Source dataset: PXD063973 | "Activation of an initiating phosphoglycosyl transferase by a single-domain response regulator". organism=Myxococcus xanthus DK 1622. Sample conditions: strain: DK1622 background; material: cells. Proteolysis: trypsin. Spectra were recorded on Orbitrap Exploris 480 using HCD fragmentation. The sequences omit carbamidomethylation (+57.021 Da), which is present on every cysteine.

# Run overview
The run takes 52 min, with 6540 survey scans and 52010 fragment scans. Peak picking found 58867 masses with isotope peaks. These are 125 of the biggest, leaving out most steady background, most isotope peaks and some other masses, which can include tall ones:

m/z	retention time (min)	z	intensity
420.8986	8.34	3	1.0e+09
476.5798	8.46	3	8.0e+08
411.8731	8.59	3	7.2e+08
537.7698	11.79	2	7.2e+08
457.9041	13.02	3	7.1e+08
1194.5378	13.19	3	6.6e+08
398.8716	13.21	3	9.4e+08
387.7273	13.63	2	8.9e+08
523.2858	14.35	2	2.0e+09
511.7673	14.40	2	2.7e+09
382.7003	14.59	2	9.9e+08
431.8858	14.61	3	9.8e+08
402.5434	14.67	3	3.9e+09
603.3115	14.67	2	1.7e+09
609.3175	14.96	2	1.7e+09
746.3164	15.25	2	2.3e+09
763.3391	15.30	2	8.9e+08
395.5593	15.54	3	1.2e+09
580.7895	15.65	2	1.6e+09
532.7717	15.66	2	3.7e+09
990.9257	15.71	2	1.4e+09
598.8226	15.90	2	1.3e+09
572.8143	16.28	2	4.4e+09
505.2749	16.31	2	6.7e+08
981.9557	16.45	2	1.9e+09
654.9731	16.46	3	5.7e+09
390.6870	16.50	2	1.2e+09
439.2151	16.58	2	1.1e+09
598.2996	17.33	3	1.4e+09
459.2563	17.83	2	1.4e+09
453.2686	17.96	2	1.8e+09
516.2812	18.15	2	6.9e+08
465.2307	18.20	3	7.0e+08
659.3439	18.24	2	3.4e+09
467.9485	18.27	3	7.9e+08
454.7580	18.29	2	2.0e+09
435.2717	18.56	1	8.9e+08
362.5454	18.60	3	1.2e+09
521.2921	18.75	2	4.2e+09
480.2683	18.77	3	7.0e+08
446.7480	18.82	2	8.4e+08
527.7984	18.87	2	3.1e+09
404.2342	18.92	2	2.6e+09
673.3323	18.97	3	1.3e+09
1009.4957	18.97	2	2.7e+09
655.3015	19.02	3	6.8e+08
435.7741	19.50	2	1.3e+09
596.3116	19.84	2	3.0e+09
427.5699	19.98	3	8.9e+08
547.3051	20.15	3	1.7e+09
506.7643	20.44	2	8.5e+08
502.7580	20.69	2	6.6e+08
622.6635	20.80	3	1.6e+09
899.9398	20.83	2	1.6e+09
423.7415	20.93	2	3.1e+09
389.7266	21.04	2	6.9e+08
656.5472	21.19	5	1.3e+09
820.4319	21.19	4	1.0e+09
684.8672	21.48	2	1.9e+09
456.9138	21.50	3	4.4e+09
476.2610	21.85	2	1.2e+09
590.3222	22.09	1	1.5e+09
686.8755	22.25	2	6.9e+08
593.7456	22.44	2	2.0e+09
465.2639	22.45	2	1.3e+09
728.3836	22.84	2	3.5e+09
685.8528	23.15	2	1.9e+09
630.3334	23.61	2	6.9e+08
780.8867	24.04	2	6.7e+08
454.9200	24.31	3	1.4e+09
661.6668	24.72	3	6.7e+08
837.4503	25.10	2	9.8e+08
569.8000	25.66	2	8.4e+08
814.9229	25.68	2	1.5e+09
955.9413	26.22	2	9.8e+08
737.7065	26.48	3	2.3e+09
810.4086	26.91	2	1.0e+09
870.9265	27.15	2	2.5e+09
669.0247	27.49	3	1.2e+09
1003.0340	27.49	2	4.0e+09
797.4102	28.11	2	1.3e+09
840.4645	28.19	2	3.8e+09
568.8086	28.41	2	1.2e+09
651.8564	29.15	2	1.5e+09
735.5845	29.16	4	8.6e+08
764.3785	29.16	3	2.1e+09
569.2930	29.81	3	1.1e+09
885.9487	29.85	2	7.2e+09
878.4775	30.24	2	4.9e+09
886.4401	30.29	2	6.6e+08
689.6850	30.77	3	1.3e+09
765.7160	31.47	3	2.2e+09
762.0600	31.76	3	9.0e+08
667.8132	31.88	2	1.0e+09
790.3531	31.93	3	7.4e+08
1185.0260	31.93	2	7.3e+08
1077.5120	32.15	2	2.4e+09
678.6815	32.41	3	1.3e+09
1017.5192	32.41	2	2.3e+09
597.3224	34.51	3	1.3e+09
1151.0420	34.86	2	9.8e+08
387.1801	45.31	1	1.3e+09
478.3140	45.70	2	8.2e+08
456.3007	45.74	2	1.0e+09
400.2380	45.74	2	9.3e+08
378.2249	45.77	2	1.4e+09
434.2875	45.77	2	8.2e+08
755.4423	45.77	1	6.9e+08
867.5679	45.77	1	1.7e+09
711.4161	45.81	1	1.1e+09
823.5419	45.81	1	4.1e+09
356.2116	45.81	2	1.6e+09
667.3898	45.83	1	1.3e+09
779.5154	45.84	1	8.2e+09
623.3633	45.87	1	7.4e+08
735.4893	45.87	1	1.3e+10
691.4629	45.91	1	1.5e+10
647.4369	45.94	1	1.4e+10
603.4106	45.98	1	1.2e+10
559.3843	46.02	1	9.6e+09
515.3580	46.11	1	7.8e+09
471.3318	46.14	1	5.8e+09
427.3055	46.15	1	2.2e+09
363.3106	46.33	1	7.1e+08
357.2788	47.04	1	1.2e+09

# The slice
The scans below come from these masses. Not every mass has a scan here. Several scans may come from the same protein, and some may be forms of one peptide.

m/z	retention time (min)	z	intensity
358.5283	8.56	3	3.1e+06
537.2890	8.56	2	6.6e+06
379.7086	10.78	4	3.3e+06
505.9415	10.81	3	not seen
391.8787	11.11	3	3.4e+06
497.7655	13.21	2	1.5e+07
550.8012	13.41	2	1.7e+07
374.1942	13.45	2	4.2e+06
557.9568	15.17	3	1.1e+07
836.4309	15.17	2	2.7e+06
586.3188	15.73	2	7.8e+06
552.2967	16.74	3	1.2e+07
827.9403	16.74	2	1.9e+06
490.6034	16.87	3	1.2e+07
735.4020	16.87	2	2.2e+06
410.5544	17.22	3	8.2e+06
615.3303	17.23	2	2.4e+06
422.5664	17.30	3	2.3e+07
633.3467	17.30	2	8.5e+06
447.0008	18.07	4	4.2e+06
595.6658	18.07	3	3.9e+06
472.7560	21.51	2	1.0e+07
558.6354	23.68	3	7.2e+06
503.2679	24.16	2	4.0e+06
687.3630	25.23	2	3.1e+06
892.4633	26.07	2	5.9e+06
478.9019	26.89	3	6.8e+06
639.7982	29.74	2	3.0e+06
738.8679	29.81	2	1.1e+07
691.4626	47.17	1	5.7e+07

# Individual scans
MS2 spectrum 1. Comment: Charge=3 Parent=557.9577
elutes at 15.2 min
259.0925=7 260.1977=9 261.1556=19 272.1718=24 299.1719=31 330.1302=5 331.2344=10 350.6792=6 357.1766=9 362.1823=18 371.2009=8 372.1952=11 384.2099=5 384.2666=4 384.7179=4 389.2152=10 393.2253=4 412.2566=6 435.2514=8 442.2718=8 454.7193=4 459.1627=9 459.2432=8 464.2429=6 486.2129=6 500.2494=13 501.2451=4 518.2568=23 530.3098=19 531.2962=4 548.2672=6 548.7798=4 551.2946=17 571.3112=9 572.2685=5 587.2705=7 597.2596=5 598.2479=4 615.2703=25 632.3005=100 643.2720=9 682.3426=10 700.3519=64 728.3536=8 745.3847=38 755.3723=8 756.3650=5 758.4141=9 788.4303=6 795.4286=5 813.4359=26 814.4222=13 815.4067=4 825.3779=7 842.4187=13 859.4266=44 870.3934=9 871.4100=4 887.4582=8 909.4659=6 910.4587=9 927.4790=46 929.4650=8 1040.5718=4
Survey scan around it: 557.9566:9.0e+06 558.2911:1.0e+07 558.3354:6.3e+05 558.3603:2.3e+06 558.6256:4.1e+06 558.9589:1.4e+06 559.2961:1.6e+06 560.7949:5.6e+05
Ions assigned: 261.1556 (y2), 389.2152 (y3), 518.2568 (y4), 632.3005 (y5), 745.3847 (y6), 859.4266 (y7), 571.3112 (b5), 700.3519 (b6), 350.6792 (b6²⁺), 813.4359 (b7), 927.4790 (b8), 464.2429 (b8²⁺), 1040.5718 (b9), 371.2009 (y3-H2O), 500.2494 (y4-H2O), 615.2703 (y5-NH3), 728.3536 (y6-NH3), 682.3426 (b6-H2O), 795.4286 (b7-H2O), 909.4659 (b8-H2O), 910.4587 (b8-NH3), 259.0925 (internal-EE), 330.1302 (internal-AEE), 357.1766 (internal-EIN)
Call: IKAEEEININEQNK
ID confidence: 99%
From: Inner membrane protein YqiK (MXAN_3571, Q1D6G2)

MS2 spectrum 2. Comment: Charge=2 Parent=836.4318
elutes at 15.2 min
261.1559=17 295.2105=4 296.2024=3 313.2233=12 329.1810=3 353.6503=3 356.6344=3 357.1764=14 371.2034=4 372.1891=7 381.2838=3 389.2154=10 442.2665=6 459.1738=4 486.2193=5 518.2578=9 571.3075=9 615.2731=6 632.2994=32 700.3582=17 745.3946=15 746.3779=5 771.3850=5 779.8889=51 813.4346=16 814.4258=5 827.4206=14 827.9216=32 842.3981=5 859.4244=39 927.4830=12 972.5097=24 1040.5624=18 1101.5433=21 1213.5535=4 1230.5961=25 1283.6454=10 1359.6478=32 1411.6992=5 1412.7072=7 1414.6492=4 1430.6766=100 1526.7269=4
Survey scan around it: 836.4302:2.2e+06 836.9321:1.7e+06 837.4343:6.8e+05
The same neutral mass as scan 1, in a different charge state and at about the same time. The peaks in common include that scan's b7, b8, b9, y2, y3, y4, y5 and y7.
Ions assigned: 261.1559 (y2), 389.2154 (y3), 518.2578 (y4), 632.2994 (y5), 859.4244 (y7), 972.5097 (y8), 1101.5433 (y9), 1230.5961 (y10), 1359.6478 (y11), 1430.6766 (y12), 779.8889 (y13²⁺), 313.2233 (b3), 442.2665 (b4), 571.3075 (b5), 700.3582 (b6), 813.4346 (b7), 927.4830 (b8), 1040.5624 (b9), 1283.6454 (b11), 1411.6992 (b12), 371.2034 (y3-H2O), 372.1891 (y3-NH3), 615.2731 (y5-NH3), 842.3981 (y7-NH3), 771.3850 (y13-NH3²⁺), 295.2105 (b3-H2O), 827.4206 (precursor-H2O²⁺), 827.9216 (precursor-NH3²⁺), 329.1810 (internal-KAE), 357.1764 (internal-EIN), 459.1738 (internal-AEEE), 486.2193 (internal-EEIN), 1412.7072 (b12 isotope)
Call: IKAEEEININEQNK
ID confidence: 99%
From: Inner membrane protein YqiK (MXAN_3571, Q1D6G2)

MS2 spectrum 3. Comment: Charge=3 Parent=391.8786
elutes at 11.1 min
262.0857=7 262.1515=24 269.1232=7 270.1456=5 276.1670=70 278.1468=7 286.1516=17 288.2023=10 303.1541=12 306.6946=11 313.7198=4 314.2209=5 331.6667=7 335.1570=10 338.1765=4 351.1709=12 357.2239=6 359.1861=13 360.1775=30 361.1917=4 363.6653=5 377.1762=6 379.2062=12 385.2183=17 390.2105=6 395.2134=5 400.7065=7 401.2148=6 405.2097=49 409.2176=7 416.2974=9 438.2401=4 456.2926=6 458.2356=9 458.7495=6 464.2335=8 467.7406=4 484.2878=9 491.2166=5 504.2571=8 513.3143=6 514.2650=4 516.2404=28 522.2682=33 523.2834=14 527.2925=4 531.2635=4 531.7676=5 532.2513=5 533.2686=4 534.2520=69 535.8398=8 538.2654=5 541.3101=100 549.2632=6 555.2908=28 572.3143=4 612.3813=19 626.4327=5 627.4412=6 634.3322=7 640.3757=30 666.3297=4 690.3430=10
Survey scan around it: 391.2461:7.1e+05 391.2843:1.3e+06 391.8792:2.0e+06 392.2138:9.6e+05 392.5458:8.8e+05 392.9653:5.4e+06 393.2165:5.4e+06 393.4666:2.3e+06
Ions assigned: 405.2097 (y3), 534.2520 (y4), 690.3430 (y6), 395.2134 (y7²⁺), 286.1516 (b2), 385.2183 (b3), 484.2878 (b4), 541.3101 (b5), 640.3757 (b6), 516.2404 (y4-H2O), 269.1232 (b2-NH3), 262.1515 (b5-H2O²⁺), 357.2239 (a3), 456.2926 (a4), 513.3143 (a5), 612.3813 (a6)
Call: ERVVGVETER
ID confidence: 98%
From: Inner membrane protein YqiK (MXAN_3571, Q1D6G2)

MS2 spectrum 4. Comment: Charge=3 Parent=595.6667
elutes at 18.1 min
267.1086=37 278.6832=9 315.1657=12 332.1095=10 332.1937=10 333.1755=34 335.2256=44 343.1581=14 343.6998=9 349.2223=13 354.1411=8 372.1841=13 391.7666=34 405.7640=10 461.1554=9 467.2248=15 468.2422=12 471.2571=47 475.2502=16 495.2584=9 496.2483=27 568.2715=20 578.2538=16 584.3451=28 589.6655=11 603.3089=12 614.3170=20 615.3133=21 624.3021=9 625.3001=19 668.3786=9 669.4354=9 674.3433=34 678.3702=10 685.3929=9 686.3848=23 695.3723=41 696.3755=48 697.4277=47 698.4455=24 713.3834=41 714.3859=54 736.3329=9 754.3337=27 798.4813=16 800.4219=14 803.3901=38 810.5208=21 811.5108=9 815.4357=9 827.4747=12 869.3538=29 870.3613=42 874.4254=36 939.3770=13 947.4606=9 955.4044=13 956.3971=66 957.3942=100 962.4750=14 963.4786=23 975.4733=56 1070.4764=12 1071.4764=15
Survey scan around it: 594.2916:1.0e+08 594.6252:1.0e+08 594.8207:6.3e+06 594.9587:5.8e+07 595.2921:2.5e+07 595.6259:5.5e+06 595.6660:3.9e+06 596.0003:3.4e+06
Ions assigned: 475.2502 (y4), 603.3089 (y5), 674.3433 (y6), 803.3901 (y7), 874.4254 (y8), 975.4733 (y9), 584.3451 (b5), 697.4277 (b6), 349.2223 (b6²⁺), 810.5208 (b7), 405.7640 (b7²⁺), 669.4354 (a6), 589.6655 (precursor-H2O³⁺), 315.1657 (internal-KDA)
Call: RKDALLITAEAQAQEK
ID confidence: 99%
From: Inner membrane protein YqiK (MXAN_3571, Q1D6G2)
Probably mixed in: ELKDAGVLSDEEYNAK, charge 3, m/z 594.29; its peaks: 332.1937 (y3), 495.2584 (y4), 614.3170 (b6), 624.3021 (y5), 713.3834 (b7), 955.4044 (y8)

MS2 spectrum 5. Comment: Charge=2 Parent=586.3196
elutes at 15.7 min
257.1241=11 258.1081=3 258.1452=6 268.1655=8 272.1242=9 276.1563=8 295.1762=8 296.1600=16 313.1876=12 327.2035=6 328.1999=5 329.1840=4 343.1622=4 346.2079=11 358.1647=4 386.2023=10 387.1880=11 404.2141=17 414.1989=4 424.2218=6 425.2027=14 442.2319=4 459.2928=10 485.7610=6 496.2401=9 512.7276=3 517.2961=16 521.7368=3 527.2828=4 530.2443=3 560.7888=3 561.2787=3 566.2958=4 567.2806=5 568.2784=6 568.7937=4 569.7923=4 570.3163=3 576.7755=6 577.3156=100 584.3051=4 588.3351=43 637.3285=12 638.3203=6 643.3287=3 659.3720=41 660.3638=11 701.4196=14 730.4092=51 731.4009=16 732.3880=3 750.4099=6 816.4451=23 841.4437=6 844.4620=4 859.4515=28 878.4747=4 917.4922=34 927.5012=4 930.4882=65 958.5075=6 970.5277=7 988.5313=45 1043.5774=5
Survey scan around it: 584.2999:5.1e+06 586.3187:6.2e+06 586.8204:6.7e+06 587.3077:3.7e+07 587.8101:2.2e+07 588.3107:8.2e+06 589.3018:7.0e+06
Ions assigned: 276.1563 (y2), 404.2141 (y3), 517.2961 (y4), 588.3351 (y5), 659.3720 (y6), 730.4092 (y7), 859.4515 (y8), 930.4882 (y9), 1043.5774 (y10), 313.1876 (b3), 442.2319 (b4), 584.3051 (b6), 258.1452 (y2-H2O), 386.2023 (y3-H2O), 387.1880 (y3-NH3), 841.4437 (y8-H2O), 295.1762 (b3-H2O), 296.1600 (b3-NH3), 424.2218 (b4-H2O), 425.2027 (b4-NH3), 496.2401 (b5-NH3), 566.2958 (b6-H2O), 567.2806 (b6-NH3), 637.3285 (b7-H2O), 638.3203 (b7-NH3), 750.4099 (b8-H2O), 878.4747 (b9-H2O), 577.3156 (precursor-H2O²⁺), 258.1081 (internal-QE), 272.1242 (internal-AEA), 327.2035 (internal-AAAI), 343.1622 (internal-AEAA)
Call: QLAEAAAIQEK
ID confidence: 99%
From: Inner membrane protein YqiK (MXAN_3571, Q1D6G2)
Probably mixed in: GQATDIEIQAK, charge 2, m/z 587.31; its peaks: 257.1241 (b3), 346.2079 (y3), 459.2928 (y4), 701.4196 (y6), 816.4451 (y7), 917.4922 (y8), 988.5313 (y9)

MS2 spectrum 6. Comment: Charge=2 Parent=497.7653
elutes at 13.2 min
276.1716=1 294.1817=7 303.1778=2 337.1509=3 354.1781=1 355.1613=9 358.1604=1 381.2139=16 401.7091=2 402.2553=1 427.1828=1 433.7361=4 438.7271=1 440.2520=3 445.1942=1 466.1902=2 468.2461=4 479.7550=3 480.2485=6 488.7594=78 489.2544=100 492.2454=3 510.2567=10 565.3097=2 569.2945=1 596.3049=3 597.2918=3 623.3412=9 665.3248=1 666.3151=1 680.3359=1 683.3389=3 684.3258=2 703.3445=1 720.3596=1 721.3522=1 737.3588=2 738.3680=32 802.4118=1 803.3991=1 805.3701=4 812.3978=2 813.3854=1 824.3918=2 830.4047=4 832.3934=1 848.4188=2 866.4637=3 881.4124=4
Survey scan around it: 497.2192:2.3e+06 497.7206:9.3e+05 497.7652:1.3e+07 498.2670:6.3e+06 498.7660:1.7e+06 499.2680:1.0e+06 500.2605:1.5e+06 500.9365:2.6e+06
Ions assigned: none made
Call: unidentified
Part of the spectrum fits: LGSGDYVAGR, charge 2, m/z 497.75; its peaks: 303.1778 (y3), 565.3097 (y5), 680.3359 (y6), 737.3588 (y7), 824.3918 (y8), 881.4124 (y9)

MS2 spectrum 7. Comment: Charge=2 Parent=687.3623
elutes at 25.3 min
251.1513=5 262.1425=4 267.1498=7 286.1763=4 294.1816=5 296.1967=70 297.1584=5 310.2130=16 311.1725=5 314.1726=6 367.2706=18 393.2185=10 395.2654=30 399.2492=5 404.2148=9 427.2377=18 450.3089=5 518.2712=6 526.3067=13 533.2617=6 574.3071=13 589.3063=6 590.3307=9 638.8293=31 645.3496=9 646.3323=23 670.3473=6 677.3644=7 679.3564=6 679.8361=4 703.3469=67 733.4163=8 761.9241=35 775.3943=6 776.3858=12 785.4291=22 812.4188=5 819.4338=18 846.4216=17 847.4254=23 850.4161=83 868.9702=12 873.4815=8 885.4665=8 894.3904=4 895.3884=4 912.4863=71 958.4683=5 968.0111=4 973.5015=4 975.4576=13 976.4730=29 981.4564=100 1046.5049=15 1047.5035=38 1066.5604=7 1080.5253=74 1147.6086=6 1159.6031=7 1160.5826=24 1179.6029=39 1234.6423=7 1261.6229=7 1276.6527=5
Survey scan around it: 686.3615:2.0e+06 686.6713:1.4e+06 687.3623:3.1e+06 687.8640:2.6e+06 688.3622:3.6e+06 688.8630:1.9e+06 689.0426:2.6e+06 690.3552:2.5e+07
Ions assigned: 262.1425 (y2), 404.2148 (y4), 533.2617 (y5), 646.3323 (y6), 775.3943 (y7), 846.4216 (y8), 975.4576 (y9), 1046.5049 (y10), 1159.6031 (y11), 310.2130 (b3-H2O)
Call: LTLAEAELEAADK
ID confidence: 90%
From: Inner membrane protein YqiK (MXAN_3571, Q1D6G2)

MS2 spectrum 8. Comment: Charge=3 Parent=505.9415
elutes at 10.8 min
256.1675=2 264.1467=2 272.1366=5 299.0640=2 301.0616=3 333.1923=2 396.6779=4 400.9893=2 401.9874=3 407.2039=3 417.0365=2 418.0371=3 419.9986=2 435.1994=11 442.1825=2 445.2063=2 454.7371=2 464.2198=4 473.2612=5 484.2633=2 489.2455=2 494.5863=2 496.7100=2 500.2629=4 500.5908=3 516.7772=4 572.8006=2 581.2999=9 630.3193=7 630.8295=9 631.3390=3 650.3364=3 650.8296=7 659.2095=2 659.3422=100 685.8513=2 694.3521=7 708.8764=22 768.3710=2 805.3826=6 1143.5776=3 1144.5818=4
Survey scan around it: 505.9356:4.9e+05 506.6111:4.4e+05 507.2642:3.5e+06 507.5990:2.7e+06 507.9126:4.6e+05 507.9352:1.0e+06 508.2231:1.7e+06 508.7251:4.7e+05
Ions assigned: 516.7772 (y8²⁺), 581.2999 (y9²⁺), 630.8295 (y10²⁺), 659.3422 (y11²⁺), 708.8764 (y12²⁺), 256.1675 (b3), 272.1366 (y2-H2O), 1143.5776 (y9-H2O), 650.3364 (y11-H2O²⁺), 650.8296 (y11-NH3²⁺), 500.2629 (precursor-NH3³⁺)
Call: VVGVETERVEKDR
ID confidence: 90%
From: Inner membrane protein YqiK (MXAN_3571, Q1D6G2)

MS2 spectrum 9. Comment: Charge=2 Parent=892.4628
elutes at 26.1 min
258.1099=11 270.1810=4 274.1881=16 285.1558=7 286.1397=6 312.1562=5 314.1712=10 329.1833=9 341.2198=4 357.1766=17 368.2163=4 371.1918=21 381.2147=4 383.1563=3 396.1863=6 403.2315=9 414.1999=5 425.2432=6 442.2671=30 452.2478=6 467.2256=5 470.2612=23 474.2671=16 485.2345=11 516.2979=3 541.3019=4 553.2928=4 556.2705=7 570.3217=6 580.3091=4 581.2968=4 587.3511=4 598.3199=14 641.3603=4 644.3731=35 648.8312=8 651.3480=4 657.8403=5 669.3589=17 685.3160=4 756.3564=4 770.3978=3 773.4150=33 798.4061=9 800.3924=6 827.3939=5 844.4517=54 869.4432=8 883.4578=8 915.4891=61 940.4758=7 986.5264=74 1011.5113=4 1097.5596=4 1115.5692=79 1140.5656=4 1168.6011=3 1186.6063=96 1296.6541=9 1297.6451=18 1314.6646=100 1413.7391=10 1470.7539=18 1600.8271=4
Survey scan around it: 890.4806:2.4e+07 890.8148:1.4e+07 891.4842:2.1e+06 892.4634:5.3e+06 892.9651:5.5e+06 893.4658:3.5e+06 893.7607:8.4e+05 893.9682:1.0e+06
Ions assigned: 274.1881 (y2), 403.2315 (y3), 474.2671 (y4), 587.3511 (y5), 644.3731 (y6), 773.4150 (y7), 844.4517 (y8), 915.4891 (y9), 986.5264 (y10), 1115.5692 (y11), 1186.6063 (y12), 1314.6646 (y13), 657.8403 (y13²⁺), 1413.7391 (y14), 1470.7539 (y15), 314.1712 (b3), 371.1918 (b4), 470.2612 (b5), 598.3199 (b6), 669.3589 (b7), 798.4061 (b8), 869.4432 (b9), 940.4758 (b10), 1011.5113 (b11), 570.3217 (y5-NH3), 1097.5596 (y11-H2O), 1168.6011 (y12-H2O), 1296.6541 (y13-H2O), 1297.6451 (y13-NH3), 648.8312 (y13-H2O²⁺), 452.2478 (b5-H2O), 580.3091 (b6-H2O), 581.2968 (b6-NH3), 651.3480 (b7-H2O), 442.2671 (a5), 641.3603 (a7), 883.4578 (precursor-H2O²⁺), 258.1099 (internal-AEG), 285.1558 (internal-GVQ), 286.1397 (internal-EGV), 357.1766 (internal-AEGV), 414.1999 (internal-EGVQ)
Call: LAEGVQAEAAAEGLAEVR
ID confidence: 99%
From: Inner membrane protein YqiK (MXAN_3571, Q1D6G2)

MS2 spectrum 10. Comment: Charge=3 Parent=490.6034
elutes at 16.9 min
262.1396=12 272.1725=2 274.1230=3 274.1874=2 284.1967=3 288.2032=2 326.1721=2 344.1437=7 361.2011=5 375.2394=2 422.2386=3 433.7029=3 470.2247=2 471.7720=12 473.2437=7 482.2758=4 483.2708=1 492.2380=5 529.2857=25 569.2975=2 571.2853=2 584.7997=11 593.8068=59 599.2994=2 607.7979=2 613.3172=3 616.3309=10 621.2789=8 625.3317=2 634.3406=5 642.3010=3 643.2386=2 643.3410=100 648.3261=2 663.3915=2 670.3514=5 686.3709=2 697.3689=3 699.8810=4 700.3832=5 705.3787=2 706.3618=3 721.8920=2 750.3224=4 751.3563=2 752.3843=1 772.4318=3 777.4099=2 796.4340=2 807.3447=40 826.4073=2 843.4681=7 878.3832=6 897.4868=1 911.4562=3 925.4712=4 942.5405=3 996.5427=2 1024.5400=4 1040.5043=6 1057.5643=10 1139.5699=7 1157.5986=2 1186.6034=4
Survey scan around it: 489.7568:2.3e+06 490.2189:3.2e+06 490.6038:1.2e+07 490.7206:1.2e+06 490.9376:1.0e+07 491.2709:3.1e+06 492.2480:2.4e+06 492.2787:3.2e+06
Ions assigned: 262.1396 (y2), 616.3309 (y6), 772.4318 (y7), 843.4681 (y8), 422.2386 (y8²⁺), 942.5405 (y9), 471.7720 (y9²⁺), 1057.5643 (y10), 529.2857 (y10²⁺), 1186.6034 (y11), 593.8068 (y11²⁺), 643.3410 (y12²⁺), 699.8810 (y13²⁺), 284.1967 (b3), 599.2994 (y6-NH3), 584.7997 (y11-H2O²⁺), 634.3406 (y12-H2O²⁺), 344.1437 (internal-VED), 470.2247 (internal-PGTVD), 700.3832 (y13²⁺ isotope)
Call: ALVEDVARPGTVDK
ID confidence: 99%
From: Inner membrane protein YqiK (MXAN_3571, Q1D6G2)
Probably mixed in: TAGEEMWR, charge 2, m/z 490.22; its peaks: 361.2011 (y2), 492.2380 (y3), 621.2789 (y4), 750.3224 (y5), 807.3447 (y6), 878.3832 (y7)

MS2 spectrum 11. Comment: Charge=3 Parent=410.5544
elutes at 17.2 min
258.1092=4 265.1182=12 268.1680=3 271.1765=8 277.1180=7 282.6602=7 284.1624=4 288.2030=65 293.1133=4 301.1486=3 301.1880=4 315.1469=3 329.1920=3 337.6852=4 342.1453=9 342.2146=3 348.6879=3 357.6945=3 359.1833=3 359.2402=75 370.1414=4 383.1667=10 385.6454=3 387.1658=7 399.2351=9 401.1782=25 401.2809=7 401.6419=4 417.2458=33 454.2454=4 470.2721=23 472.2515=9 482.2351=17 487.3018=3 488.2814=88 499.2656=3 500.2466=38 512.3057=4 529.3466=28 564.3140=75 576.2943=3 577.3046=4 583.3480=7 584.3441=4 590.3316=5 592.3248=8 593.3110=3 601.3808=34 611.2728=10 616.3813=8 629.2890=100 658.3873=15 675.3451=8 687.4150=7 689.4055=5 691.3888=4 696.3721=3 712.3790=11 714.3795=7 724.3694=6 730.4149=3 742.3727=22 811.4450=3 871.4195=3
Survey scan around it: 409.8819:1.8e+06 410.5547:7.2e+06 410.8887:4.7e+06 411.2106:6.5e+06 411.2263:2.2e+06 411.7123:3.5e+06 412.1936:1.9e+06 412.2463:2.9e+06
Ions assigned: 288.2030 (y2), 359.2402 (y3), 488.2814 (y4), 301.1880 (y5²⁺), 730.4149 (y6), 401.1782 (b3), 500.2466 (b4), 629.2890 (b5), 315.1469 (b5²⁺), 742.3727 (b6), 871.4195 (b7), 271.1765 (y2-NH3), 342.2146 (y3-NH3), 470.2721 (y4-H2O), 584.3441 (y5-NH3), 383.1667 (b3-H2O), 482.2351 (b4-H2O), 611.2728 (b5-H2O), 724.3694 (b6-H2O), 472.2515 (a4), 714.3795 (a6)
Call: ERDVELEAIR
ID confidence: 99%
From: Inner membrane protein YqiK (MXAN_3571, Q1D6G2)

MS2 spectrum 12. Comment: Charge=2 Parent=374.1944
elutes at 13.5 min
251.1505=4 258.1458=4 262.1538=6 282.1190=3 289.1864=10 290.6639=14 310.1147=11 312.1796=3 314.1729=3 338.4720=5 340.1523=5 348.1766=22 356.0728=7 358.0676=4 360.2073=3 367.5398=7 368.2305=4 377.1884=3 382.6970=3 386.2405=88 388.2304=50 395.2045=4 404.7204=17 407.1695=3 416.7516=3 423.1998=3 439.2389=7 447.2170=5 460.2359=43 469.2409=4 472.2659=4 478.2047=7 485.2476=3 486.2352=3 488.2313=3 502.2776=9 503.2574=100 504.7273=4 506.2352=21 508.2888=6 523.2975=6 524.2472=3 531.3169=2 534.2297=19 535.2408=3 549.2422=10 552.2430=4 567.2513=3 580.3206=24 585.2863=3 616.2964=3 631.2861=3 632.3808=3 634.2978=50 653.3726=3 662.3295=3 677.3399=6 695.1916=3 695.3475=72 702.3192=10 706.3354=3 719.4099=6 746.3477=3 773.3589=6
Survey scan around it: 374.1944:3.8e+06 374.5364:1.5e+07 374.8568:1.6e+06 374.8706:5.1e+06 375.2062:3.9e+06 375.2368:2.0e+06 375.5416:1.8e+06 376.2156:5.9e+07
Ions assigned: 388.2304 (y4), 503.2574 (y5), 634.2978 (y6), 485.2476 (y5-H2O), 486.2352 (y5-NH3), 616.2964 (y6-H2O)
Call: LMDGVGR
ID confidence: 65%
From: Inner membrane protein YqiK (MXAN_3571, Q1D6G2), if the peptide is right

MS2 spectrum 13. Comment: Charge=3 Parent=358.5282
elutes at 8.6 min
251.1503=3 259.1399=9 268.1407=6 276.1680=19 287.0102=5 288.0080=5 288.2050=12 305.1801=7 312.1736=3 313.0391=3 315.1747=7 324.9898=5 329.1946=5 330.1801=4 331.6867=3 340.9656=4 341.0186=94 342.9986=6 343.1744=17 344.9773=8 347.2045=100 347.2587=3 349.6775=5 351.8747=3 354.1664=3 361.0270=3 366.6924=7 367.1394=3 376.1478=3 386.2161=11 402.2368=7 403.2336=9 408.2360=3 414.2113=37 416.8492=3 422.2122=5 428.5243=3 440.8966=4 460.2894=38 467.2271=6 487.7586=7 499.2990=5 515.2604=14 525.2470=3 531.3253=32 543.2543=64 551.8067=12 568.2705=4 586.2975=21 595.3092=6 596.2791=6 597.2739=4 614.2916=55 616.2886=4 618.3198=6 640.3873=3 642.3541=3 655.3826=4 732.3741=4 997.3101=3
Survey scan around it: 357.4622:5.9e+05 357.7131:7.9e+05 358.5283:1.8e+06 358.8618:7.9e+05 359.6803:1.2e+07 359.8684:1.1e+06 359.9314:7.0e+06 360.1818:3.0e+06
Ions assigned: 276.1680 (y2), 347.2045 (y3), 460.2894 (y4), 531.3253 (y5), 343.1744 (b3), 414.2113 (b4), 543.2543 (b5), 614.2916 (b6), 259.1399 (y2-NH3), 329.1946 (y3-H2O), 330.1801 (y3-NH3), 642.3541 (y6-H2O), 422.2122 (y8-NH3²⁺), 525.2470 (b5-H2O), 596.2791 (b6-H2O), 386.2161 (a4), 515.2604 (a5), 586.2975 (a6)
Call: RGEAEAIATR
ID confidence: 99%
From: Inner membrane protein YqiK (MXAN_3571, Q1D6G2)

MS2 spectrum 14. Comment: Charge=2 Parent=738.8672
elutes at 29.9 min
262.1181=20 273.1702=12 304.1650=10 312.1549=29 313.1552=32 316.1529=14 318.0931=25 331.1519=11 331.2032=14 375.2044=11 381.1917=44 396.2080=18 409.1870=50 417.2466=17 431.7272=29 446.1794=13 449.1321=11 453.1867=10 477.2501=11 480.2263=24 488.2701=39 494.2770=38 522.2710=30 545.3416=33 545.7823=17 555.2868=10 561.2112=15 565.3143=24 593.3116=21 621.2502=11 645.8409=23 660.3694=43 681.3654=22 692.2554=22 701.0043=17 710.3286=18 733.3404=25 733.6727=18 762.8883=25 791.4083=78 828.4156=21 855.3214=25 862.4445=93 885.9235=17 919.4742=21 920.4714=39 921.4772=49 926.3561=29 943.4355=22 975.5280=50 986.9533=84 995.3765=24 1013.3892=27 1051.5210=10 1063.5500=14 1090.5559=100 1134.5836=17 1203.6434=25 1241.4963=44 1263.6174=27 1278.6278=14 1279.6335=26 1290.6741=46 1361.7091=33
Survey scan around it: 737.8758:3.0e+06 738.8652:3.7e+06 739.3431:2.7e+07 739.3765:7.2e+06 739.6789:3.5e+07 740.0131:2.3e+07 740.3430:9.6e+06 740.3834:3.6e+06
Ions assigned: 304.1650 (y2), 417.2466 (y3), 1063.5500 (y9), 1134.5836 (y10), 1263.6174 (y11)
Call: NVEADEAIFALER
ID confidence: 90%
From: Inner membrane protein YqiK (MXAN_3571, Q1D6G2)
Probably mixed in: DKSDDMYASIDLAMDKIER, charge 3, m/z 739.35; its peaks: 545.3416 (y4), 660.3694 (y5), 692.2554 (b6), 791.4083 (y6), 855.3214 (b7), 862.4445 (y7), 926.3561 (b8), 975.5280 (y8), 1013.3892 (b9), 1090.5559 (y9), 1203.6434 (y10), 1241.4963 (b11), 1290.6741 (y11), 1361.7091 (y12)

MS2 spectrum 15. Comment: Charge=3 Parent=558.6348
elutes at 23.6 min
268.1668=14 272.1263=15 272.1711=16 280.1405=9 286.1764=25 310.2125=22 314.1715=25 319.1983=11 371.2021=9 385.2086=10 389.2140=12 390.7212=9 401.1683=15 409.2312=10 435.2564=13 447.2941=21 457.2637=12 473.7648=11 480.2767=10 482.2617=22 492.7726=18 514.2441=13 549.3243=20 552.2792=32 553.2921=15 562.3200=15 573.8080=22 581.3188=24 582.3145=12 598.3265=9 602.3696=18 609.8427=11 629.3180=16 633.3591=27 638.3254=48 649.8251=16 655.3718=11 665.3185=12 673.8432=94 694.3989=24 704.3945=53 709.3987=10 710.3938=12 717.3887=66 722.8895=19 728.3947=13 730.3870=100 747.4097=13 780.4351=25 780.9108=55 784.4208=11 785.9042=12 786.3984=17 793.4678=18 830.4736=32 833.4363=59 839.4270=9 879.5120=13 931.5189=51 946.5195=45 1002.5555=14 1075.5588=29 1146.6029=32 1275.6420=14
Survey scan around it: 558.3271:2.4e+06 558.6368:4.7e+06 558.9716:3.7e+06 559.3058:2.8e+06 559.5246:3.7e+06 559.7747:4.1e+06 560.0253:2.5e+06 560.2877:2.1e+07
Compared with scan 7, the neutral mass is about 300.17 Da heavier. Shifted by that mass: that scan's y2 to 562.3200 (y5 here), y4 to 704.3945 (y7 here), y5 to 833.4363 (y8 here), y6 to 946.5195 (y9 here), y7 to 1075.5588 (y10 here).
Ions assigned: 319.1983 (y3), 447.2941 (y4), 562.3200 (y5), 633.3591 (y6), 704.3945 (y7), 833.4363 (y8), 946.5195 (y9), 473.7648 (y9²⁺), 1075.5588 (y10), 1146.6029 (y11), 573.8080 (y11²⁺), 1275.6420 (y12), 638.3254 (y12²⁺), 673.8432 (y13²⁺), 730.3870 (y14²⁺), 780.9108 (y15²⁺), 629.3180 (y12-H2O²⁺), 310.2125 (b3-H2O), 268.1668 (internal-TLA-H2O), 272.1263 (internal-AEA), 286.1764 (internal-TLA), 314.1715 (internal-LAE), 385.2086 (internal-LAEA), 401.1683 (internal-AEAE)
Call: LTLAEAELEAADKTAK
ID confidence: 99%
From: Inner membrane protein YqiK (MXAN_3571, Q1D6G2)

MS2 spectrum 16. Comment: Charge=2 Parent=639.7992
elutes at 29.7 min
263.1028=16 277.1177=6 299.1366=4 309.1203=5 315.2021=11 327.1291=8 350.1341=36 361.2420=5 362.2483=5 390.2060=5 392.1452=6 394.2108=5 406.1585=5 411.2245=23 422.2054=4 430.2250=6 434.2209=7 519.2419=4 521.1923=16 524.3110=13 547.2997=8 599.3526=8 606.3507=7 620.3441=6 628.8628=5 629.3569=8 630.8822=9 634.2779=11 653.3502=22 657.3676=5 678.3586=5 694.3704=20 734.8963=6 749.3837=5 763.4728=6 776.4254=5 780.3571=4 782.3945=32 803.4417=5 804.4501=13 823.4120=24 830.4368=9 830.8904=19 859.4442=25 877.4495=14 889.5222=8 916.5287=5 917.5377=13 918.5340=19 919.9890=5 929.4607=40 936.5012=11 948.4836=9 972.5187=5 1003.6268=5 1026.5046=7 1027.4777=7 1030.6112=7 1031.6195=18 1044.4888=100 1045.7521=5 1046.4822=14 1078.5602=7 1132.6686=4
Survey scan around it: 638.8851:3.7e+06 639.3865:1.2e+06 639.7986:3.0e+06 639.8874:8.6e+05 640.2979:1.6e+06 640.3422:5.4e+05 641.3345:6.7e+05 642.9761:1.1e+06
Ions assigned: 411.2245 (y3), 524.3110 (y4), 653.3502 (y5), 782.3945 (y6), 929.4607 (y7), 1044.4888 (y8), 350.1341 (b3), 392.1452 (internal-DFE), 406.1585 (internal-FEE), 519.2419 (internal-FEEL)
Call: SFDFEELYTK
ID confidence: 99%
From: Inner membrane protein YqiK (MXAN_3571, Q1D6G2)
Probably mixed in: RLTLDGFILTK, charge 2, m/z 638.89; its peaks: 361.2420 (y3), 599.3526 (b5), 803.4417 (b7), 916.5287 (b8)

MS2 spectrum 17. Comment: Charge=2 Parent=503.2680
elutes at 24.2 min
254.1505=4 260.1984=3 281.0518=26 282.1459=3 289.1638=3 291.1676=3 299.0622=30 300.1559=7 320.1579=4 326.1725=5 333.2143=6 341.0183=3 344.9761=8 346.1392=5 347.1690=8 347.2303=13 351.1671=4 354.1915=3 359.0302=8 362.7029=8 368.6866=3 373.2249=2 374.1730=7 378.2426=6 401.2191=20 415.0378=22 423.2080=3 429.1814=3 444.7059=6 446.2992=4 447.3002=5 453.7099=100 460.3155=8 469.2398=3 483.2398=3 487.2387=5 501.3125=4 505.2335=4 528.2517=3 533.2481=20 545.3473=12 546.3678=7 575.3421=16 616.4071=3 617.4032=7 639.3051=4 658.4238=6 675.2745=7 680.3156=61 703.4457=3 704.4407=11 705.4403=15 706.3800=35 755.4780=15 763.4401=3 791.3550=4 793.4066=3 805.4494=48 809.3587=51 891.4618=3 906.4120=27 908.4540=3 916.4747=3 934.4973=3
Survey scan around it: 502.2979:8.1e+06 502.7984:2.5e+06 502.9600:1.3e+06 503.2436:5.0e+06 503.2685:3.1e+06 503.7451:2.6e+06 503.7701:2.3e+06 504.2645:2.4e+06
Ions assigned: 260.1984 (y2), 347.2303 (y3), 460.3155 (y4), 575.3421 (y5), 706.3800 (y6), 805.4494 (y7), 934.4973 (y8), 300.1559 (b3), 916.4747 (y8-H2O), 282.1459 (b3-H2O)
Call: AEVMDISLK
ID confidence: 99%
From: Inner membrane protein YqiK (MXAN_3571, Q1D6G2)
Probably mixed in: VPEFWDGR, charge 2, m/z 503.24; its peaks: 326.1725 (b3), 347.1690 (y3), 533.2481 (y4), 680.3156 (y5), 809.3587 (y6), 906.4120 (y7)

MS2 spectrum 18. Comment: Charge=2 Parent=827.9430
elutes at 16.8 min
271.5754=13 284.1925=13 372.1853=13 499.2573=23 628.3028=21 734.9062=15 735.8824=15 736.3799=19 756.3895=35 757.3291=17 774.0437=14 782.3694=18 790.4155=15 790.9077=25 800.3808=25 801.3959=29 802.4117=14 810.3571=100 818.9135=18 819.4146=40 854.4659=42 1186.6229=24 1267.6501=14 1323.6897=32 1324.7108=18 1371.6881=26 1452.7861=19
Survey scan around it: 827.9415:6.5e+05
Compared with scan 10, the neutral mass is about 185.08 Da heavier. Recurring here: that scan's b3. Shifted by that mass, divided by the ion's charge: scan 10's y6 to 801.3959 (y8 here), y11 to 1371.6881 (y13 here), y12²⁺ to 735.8824 (y14²⁺ here).
Ions assigned: 801.3959 (y8), 1371.6881 (y13), 735.8824 (y14²⁺), 284.1925 (b3), 854.4659 (b8), 1323.6897 (b13), 790.4155 (b15²⁺), 818.9135 (precursor-H2O²⁺), 819.4146 (precursor-NH3²⁺), 372.1853 (internal-DKQ), 736.3799 (y14²⁺ isotope)
Call: ALVEDVARPGTVDKQG
ID confidence: 90%
From: Inner membrane protein YqiK (MXAN_3571, Q1D6G2)

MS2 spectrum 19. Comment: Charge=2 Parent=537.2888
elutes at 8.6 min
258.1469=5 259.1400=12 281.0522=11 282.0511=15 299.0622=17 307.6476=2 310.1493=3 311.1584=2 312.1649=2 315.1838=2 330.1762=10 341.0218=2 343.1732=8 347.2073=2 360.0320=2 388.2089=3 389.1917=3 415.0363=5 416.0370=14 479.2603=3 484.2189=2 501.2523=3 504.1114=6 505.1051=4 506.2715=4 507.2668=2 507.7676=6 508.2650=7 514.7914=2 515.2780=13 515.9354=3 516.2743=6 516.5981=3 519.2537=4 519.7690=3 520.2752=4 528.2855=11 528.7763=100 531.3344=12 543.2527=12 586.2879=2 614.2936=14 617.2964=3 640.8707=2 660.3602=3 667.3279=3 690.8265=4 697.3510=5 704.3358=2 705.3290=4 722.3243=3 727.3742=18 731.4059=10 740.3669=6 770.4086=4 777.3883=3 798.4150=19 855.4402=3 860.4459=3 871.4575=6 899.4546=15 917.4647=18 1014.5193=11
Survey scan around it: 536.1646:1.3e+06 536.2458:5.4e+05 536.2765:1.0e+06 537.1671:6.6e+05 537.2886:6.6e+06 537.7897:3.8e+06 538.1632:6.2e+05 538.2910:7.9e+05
The same neutral mass as scan 13, in a different charge state and at about the same time. The peaks in common include that scan's b3, b5, b6, y3 and y5.
Ions assigned: 347.2073 (y3), 531.3344 (y5), 660.3602 (y6), 731.4059 (y7), 860.4459 (y8), 917.4647 (y9), 343.1732 (b3), 543.2527 (b5), 614.2936 (b6), 307.6476 (b6²⁺), 727.3742 (b7), 798.4150 (b8), 899.4546 (b9), 259.1400 (y2-NH3), 330.1762 (y3-NH3), 528.2855 (precursor-H2O²⁺), 528.7763 (precursor-NH3²⁺)
Call: RGEAEAIATR
ID confidence: 99%
From: Inner membrane protein YqiK (MXAN_3571, Q1D6G2)

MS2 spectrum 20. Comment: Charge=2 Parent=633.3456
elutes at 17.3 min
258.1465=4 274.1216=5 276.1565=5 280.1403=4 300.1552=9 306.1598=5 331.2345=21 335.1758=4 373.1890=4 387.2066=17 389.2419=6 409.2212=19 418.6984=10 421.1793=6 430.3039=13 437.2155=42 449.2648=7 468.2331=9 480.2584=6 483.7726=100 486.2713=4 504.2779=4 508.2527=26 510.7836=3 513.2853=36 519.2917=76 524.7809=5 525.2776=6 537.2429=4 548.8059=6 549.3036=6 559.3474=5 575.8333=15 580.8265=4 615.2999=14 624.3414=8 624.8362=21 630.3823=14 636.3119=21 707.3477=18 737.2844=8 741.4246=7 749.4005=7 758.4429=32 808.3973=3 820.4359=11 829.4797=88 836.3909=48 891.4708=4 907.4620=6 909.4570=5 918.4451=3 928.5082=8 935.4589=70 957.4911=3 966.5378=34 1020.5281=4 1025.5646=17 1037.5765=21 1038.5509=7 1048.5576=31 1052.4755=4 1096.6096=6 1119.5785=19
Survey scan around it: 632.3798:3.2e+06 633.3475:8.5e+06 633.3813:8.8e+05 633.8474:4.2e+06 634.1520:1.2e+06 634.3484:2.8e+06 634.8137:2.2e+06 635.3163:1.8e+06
Ions assigned: 331.2345 (y3), 430.3039 (y4), 559.3474 (y5), 630.3823 (y6), 758.4429 (y7), 829.4797 (y8), 966.5378 (y9), 483.7726 (y9²⁺), 1037.5765 (y10), 519.2917 (y10²⁺), 575.8333 (y11²⁺), 300.1552 (b3), 437.2155 (b4), 508.2527 (b5), 636.3119 (b6), 707.3477 (b7), 836.3909 (b8), 418.6984 (b8²⁺), 935.4589 (b9), 468.2331 (b9²⁺), 524.7809 (b10²⁺), 1119.5785 (b11), 510.7836 (y10-NH3²⁺), 409.2212 (a4), 480.2584 (a5), 808.3973 (a8), 907.4620 (a9), 624.3414 (precursor-H2O²⁺), 624.8362 (precursor-NH3²⁺), 280.1403 (internal-AHA), 525.2776 (b10²⁺ isotope)
Call: DIAHAQAEVLAK
ID confidence: 99%
From: Inner membrane protein YqiK (MXAN_3571, Q1D6G2)

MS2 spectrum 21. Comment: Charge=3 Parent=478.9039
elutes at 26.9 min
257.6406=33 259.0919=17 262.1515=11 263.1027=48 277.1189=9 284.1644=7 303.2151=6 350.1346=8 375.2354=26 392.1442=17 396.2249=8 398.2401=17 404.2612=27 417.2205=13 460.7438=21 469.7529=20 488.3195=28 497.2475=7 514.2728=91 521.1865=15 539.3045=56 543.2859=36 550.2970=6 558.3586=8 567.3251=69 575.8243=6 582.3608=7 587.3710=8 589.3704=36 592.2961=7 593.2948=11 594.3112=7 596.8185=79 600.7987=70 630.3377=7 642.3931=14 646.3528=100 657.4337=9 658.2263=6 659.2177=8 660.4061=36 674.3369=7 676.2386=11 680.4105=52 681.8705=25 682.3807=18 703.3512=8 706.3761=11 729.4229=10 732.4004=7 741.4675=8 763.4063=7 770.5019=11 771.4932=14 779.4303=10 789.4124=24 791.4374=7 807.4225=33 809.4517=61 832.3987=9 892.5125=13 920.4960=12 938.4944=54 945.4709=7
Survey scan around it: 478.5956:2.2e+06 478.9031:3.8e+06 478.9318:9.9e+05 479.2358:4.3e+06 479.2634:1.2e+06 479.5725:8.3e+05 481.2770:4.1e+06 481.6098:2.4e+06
Against scan 16, the neutral mass is about 156.11 Da heavier. Shared peaks include scan 16's b3. Shifted by that mass: scan 16's y3 to 567.3251 (y4 here), y4 to 680.4105 (y5 here), y5 to 809.4517 (y6 here), y6 to 938.4944 (y7 here).
Ions assigned: 303.2151 (y2), 404.2612 (y3), 567.3251 (y4), 284.1644 (y4²⁺), 680.4105 (y5), 809.4517 (y6), 938.4944 (y7), 469.7529 (y7²⁺), 543.2859 (y8²⁺), 600.7987 (y9²⁺), 674.3369 (y10²⁺), 350.1346 (b3), 550.2970 (y4-NH3), 791.4374 (y6-H2O), 396.2249 (y6-H2O²⁺), 460.7438 (y7-H2O²⁺), 392.1442 (internal-DFE), 521.1865 (internal-DFEE)
Call: SFDFEELYTKR
ID confidence: 90%
From: Inner membrane protein YqiK (MXAN_3571, Q1D6G2)

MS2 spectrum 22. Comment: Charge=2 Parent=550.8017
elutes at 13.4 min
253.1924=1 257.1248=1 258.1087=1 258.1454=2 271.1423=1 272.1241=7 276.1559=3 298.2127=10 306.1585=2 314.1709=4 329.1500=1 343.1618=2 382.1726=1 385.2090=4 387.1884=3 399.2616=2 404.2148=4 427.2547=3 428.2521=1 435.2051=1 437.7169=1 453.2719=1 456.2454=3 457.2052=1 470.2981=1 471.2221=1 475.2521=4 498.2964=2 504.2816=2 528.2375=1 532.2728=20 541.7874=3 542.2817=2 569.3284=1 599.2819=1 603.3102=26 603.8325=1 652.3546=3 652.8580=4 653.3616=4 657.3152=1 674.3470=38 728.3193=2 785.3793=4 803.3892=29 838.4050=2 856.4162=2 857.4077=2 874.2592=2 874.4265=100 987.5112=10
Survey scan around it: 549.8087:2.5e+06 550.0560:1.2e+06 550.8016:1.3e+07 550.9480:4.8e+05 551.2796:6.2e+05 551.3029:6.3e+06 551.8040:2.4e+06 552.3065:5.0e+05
Ions assigned: 276.1559 (y2), 404.2148 (y3), 475.2521 (y4), 532.2728 (y5), 603.3102 (y6), 674.3470 (y7), 803.3892 (y8), 874.4265 (y9), 437.7169 (y9²⁺), 987.5112 (y10), 298.2127 (b3), 427.2547 (b4), 498.2964 (b5), 569.3284 (b6), 258.1454 (y2-H2O), 387.1884 (y3-NH3), 657.3152 (y7-NH3), 785.3793 (y8-H2O), 856.4162 (y9-H2O), 857.4077 (y9-NH3), 399.2616 (a4), 470.2981 (a5), 257.1248 (internal-GAQ), 258.1087 (internal-QE), 271.1423 (internal-AAGA), 272.1241 (internal-AEA), 314.1709 (internal-LAE), 343.1618 (internal-AEAA), 385.2090 (internal-LAEA)
Call: LLAEAAGAQEK
ID confidence: 99%
From: Inner membrane protein YqiK (MXAN_3571, Q1D6G2)

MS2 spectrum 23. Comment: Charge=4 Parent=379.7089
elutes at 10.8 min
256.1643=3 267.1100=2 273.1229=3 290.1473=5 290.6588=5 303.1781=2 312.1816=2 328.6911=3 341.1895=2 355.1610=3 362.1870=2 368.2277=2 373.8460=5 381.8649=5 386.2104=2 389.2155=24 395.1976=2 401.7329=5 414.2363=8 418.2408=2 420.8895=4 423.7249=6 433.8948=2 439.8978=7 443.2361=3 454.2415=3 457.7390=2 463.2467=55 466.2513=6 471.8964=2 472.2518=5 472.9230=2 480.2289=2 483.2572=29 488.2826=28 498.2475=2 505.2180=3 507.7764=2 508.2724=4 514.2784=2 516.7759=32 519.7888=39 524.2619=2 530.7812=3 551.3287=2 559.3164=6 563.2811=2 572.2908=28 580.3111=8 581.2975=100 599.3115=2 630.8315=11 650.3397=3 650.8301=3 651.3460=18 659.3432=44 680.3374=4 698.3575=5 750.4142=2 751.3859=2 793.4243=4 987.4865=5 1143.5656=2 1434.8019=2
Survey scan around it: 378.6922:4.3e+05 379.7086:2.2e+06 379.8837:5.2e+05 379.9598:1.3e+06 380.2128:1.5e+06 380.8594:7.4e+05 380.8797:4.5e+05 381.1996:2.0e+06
Same neutral mass as scan 8, in a different charge state and at about the same time. Shared peaks include scan 8's b3, y8²⁺, y9²⁺, y10²⁺ and y11²⁺.
Ions assigned: 290.1473 (y2), 418.2408 (y3), 401.7329 (y6²⁺), 466.2513 (y7²⁺), 516.7759 (y8²⁺), 581.2975 (y9²⁺), 630.8315 (y10²⁺), 420.8895 (y10³⁺), 659.3432 (y11²⁺), 439.8978 (y11³⁺), 472.9230 (y12³⁺), 256.1643 (b3), 273.1229 (y2-NH3), 457.7390 (y7-NH3²⁺), 507.7764 (y8-H2O²⁺), 1143.5656 (y9-H2O), 572.2908 (y9-H2O²⁺), 650.3397 (y11-H2O²⁺), 650.8301 (y11-NH3²⁺)
Call: VVGVETERVEKDR
ID confidence: 99%
From: Inner membrane protein YqiK (MXAN_3571, Q1D6G2)
Probably mixed in: KPAADPAVVDR, charge 3, m/z 380.21; its peaks: 368.2277 (b4), 389.2155 (y3), 483.2572 (b5), 488.2826 (y4), 559.3164 (y5), 580.3111 (b6), 651.3460 (b7), 750.4142 (b8)

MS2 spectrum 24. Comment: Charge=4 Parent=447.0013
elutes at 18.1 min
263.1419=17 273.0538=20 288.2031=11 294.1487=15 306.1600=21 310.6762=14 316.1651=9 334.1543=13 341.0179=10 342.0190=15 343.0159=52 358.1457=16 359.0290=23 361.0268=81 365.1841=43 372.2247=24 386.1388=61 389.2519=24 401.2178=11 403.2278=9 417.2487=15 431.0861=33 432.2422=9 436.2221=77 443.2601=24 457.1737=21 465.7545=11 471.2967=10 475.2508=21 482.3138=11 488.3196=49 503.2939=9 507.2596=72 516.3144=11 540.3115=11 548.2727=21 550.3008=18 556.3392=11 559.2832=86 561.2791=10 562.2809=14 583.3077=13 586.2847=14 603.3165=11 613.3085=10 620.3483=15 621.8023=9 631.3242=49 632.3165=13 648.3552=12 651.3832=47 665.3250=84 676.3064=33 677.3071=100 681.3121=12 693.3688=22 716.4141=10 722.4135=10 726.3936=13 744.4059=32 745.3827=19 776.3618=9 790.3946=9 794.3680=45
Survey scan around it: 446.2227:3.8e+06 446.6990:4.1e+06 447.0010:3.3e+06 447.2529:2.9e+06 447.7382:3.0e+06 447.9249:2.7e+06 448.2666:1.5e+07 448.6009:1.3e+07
Ions assigned: 475.2508 (y4), 603.3165 (y5), 586.2847 (y5-NH3)
Call: RKDALLITAEAQAQEK
ID confidence: 60%
From: Inner membrane protein YqiK (MXAN_3571, Q1D6G2), if the peptide is right

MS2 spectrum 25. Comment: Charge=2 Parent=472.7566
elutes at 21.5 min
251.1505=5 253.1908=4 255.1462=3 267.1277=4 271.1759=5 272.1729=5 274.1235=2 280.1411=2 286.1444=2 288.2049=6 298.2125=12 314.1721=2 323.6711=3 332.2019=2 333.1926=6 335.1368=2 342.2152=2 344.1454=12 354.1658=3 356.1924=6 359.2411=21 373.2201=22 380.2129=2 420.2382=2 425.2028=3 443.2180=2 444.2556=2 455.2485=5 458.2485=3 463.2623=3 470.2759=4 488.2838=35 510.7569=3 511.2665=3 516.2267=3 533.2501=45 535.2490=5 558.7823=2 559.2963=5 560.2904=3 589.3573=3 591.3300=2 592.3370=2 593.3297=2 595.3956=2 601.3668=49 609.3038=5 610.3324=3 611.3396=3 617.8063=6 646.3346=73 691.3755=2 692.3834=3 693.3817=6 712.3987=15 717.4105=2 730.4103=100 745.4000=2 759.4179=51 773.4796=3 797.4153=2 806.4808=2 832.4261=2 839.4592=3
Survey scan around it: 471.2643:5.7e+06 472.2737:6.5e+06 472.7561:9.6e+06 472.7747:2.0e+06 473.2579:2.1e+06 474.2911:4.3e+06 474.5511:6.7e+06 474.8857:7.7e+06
Against scan 11, this peptide measures about 285.14 Da lighter. The peaks in common include scan 11's y2, y3, y4 and y6. Moved by the same mass: that scan's b5 to 344.1454 (b3 here).
Ions assigned: 288.2049 (y2), 359.2411 (y3), 488.2838 (y4), 601.3668 (y5), 730.4103 (y6), 344.1454 (b3), 271.1759 (y2-NH3), 342.2152 (y3-NH3), 470.2759 (y4-H2O), 712.3987 (y6-H2O), 314.1721 (internal-LEA), 443.2180 (internal-ELEA)
Call: DVELEAIR
ID confidence: 99%
From: Inner membrane protein YqiK (MXAN_3571, Q1D6G2)

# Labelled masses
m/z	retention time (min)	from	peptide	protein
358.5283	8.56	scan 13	RGEAEAIATR	Inner membrane protein YqiK (Q1D6G2)
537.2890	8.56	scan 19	RGEAEAIATR	Inner membrane protein YqiK (Q1D6G2)
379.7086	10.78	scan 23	VVGVETERVEKDR	Inner membrane protein YqiK (Q1D6G2)
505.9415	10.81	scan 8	VVGVETERVEKDR	Inner membrane protein YqiK (Q1D6G2)
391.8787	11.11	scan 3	ERVVGVETER	Inner membrane protein YqiK (Q1D6G2)
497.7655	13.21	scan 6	no label	-
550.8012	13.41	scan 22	LLAEAAGAQEK	Inner membrane protein YqiK (Q1D6G2)
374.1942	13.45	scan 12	LMDGVGR (uncertain)	Inner membrane protein YqiK (Q1D6G2), if the peptide is right
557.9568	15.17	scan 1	IKAEEEININEQNK	Inner membrane protein YqiK (Q1D6G2)
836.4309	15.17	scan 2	IKAEEEININEQNK	Inner membrane protein YqiK (Q1D6G2)
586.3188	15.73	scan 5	QLAEAAAIQEK	Inner membrane protein YqiK (Q1D6G2)
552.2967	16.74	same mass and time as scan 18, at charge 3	ALVEDVARPGTVDKQG	Inner membrane protein YqiK (Q1D6G2)
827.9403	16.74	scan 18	ALVEDVARPGTVDKQG	Inner membrane protein YqiK (Q1D6G2)
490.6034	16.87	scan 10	ALVEDVARPGTVDK	Inner membrane protein YqiK (Q1D6G2)
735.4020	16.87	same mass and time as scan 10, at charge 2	ALVEDVARPGTVDK	Inner membrane protein YqiK (Q1D6G2)
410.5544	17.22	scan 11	ERDVELEAIR	Inner membrane protein YqiK (Q1D6G2)
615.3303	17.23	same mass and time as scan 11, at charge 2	ERDVELEAIR	Inner membrane protein YqiK (Q1D6G2)
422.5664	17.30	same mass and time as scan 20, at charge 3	DIAHAQAEVLAK	Inner membrane protein YqiK (Q1D6G2)
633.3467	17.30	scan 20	DIAHAQAEVLAK	Inner membrane protein YqiK (Q1D6G2)
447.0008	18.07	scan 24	RKDALLITAEAQAQEK (uncertain)	Inner membrane protein YqiK (Q1D6G2), if the peptide is right
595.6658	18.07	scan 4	RKDALLITAEAQAQEK	Inner membrane protein YqiK (Q1D6G2)
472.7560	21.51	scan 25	DVELEAIR	Inner membrane protein YqiK (Q1D6G2)
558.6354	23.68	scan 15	LTLAEAELEAADKTAK	Inner membrane protein YqiK (Q1D6G2)
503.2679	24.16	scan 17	AEVMDISLK	Inner membrane protein YqiK (Q1D6G2)
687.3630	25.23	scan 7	LTLAEAELEAADK	Inner membrane protein YqiK (Q1D6G2)
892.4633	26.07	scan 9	LAEGVQAEAAAEGLAEVR	Inner membrane protein YqiK (Q1D6G2)
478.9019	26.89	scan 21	SFDFEELYTKR	Inner membrane protein YqiK (Q1D6G2)
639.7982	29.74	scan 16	SFDFEELYTK	Inner membrane protein YqiK (Q1D6G2)
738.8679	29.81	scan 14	NVEADEAIFALER	Inner membrane protein YqiK (Q1D6G2)
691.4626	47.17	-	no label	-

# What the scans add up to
- Scans 1, 2, 3, 4, 5, 7, 8, 9, 10, 11, 13, 14, 15, 16, 17, 18, 19, 20, 21, 22, 23 and 25: 19 peptides of Inner membrane protein YqiK (MXAN_3571, Q1D6G2). These scans cover residues 64-72, 145-155, 231-243, 283-296, 308-322, 384-399, 422-437, 442-459, 501-511, 529-538, 541-551, 586-595, 599-610 and 707-722 of its 722 residues. Scans 12 and 24 may belong here too.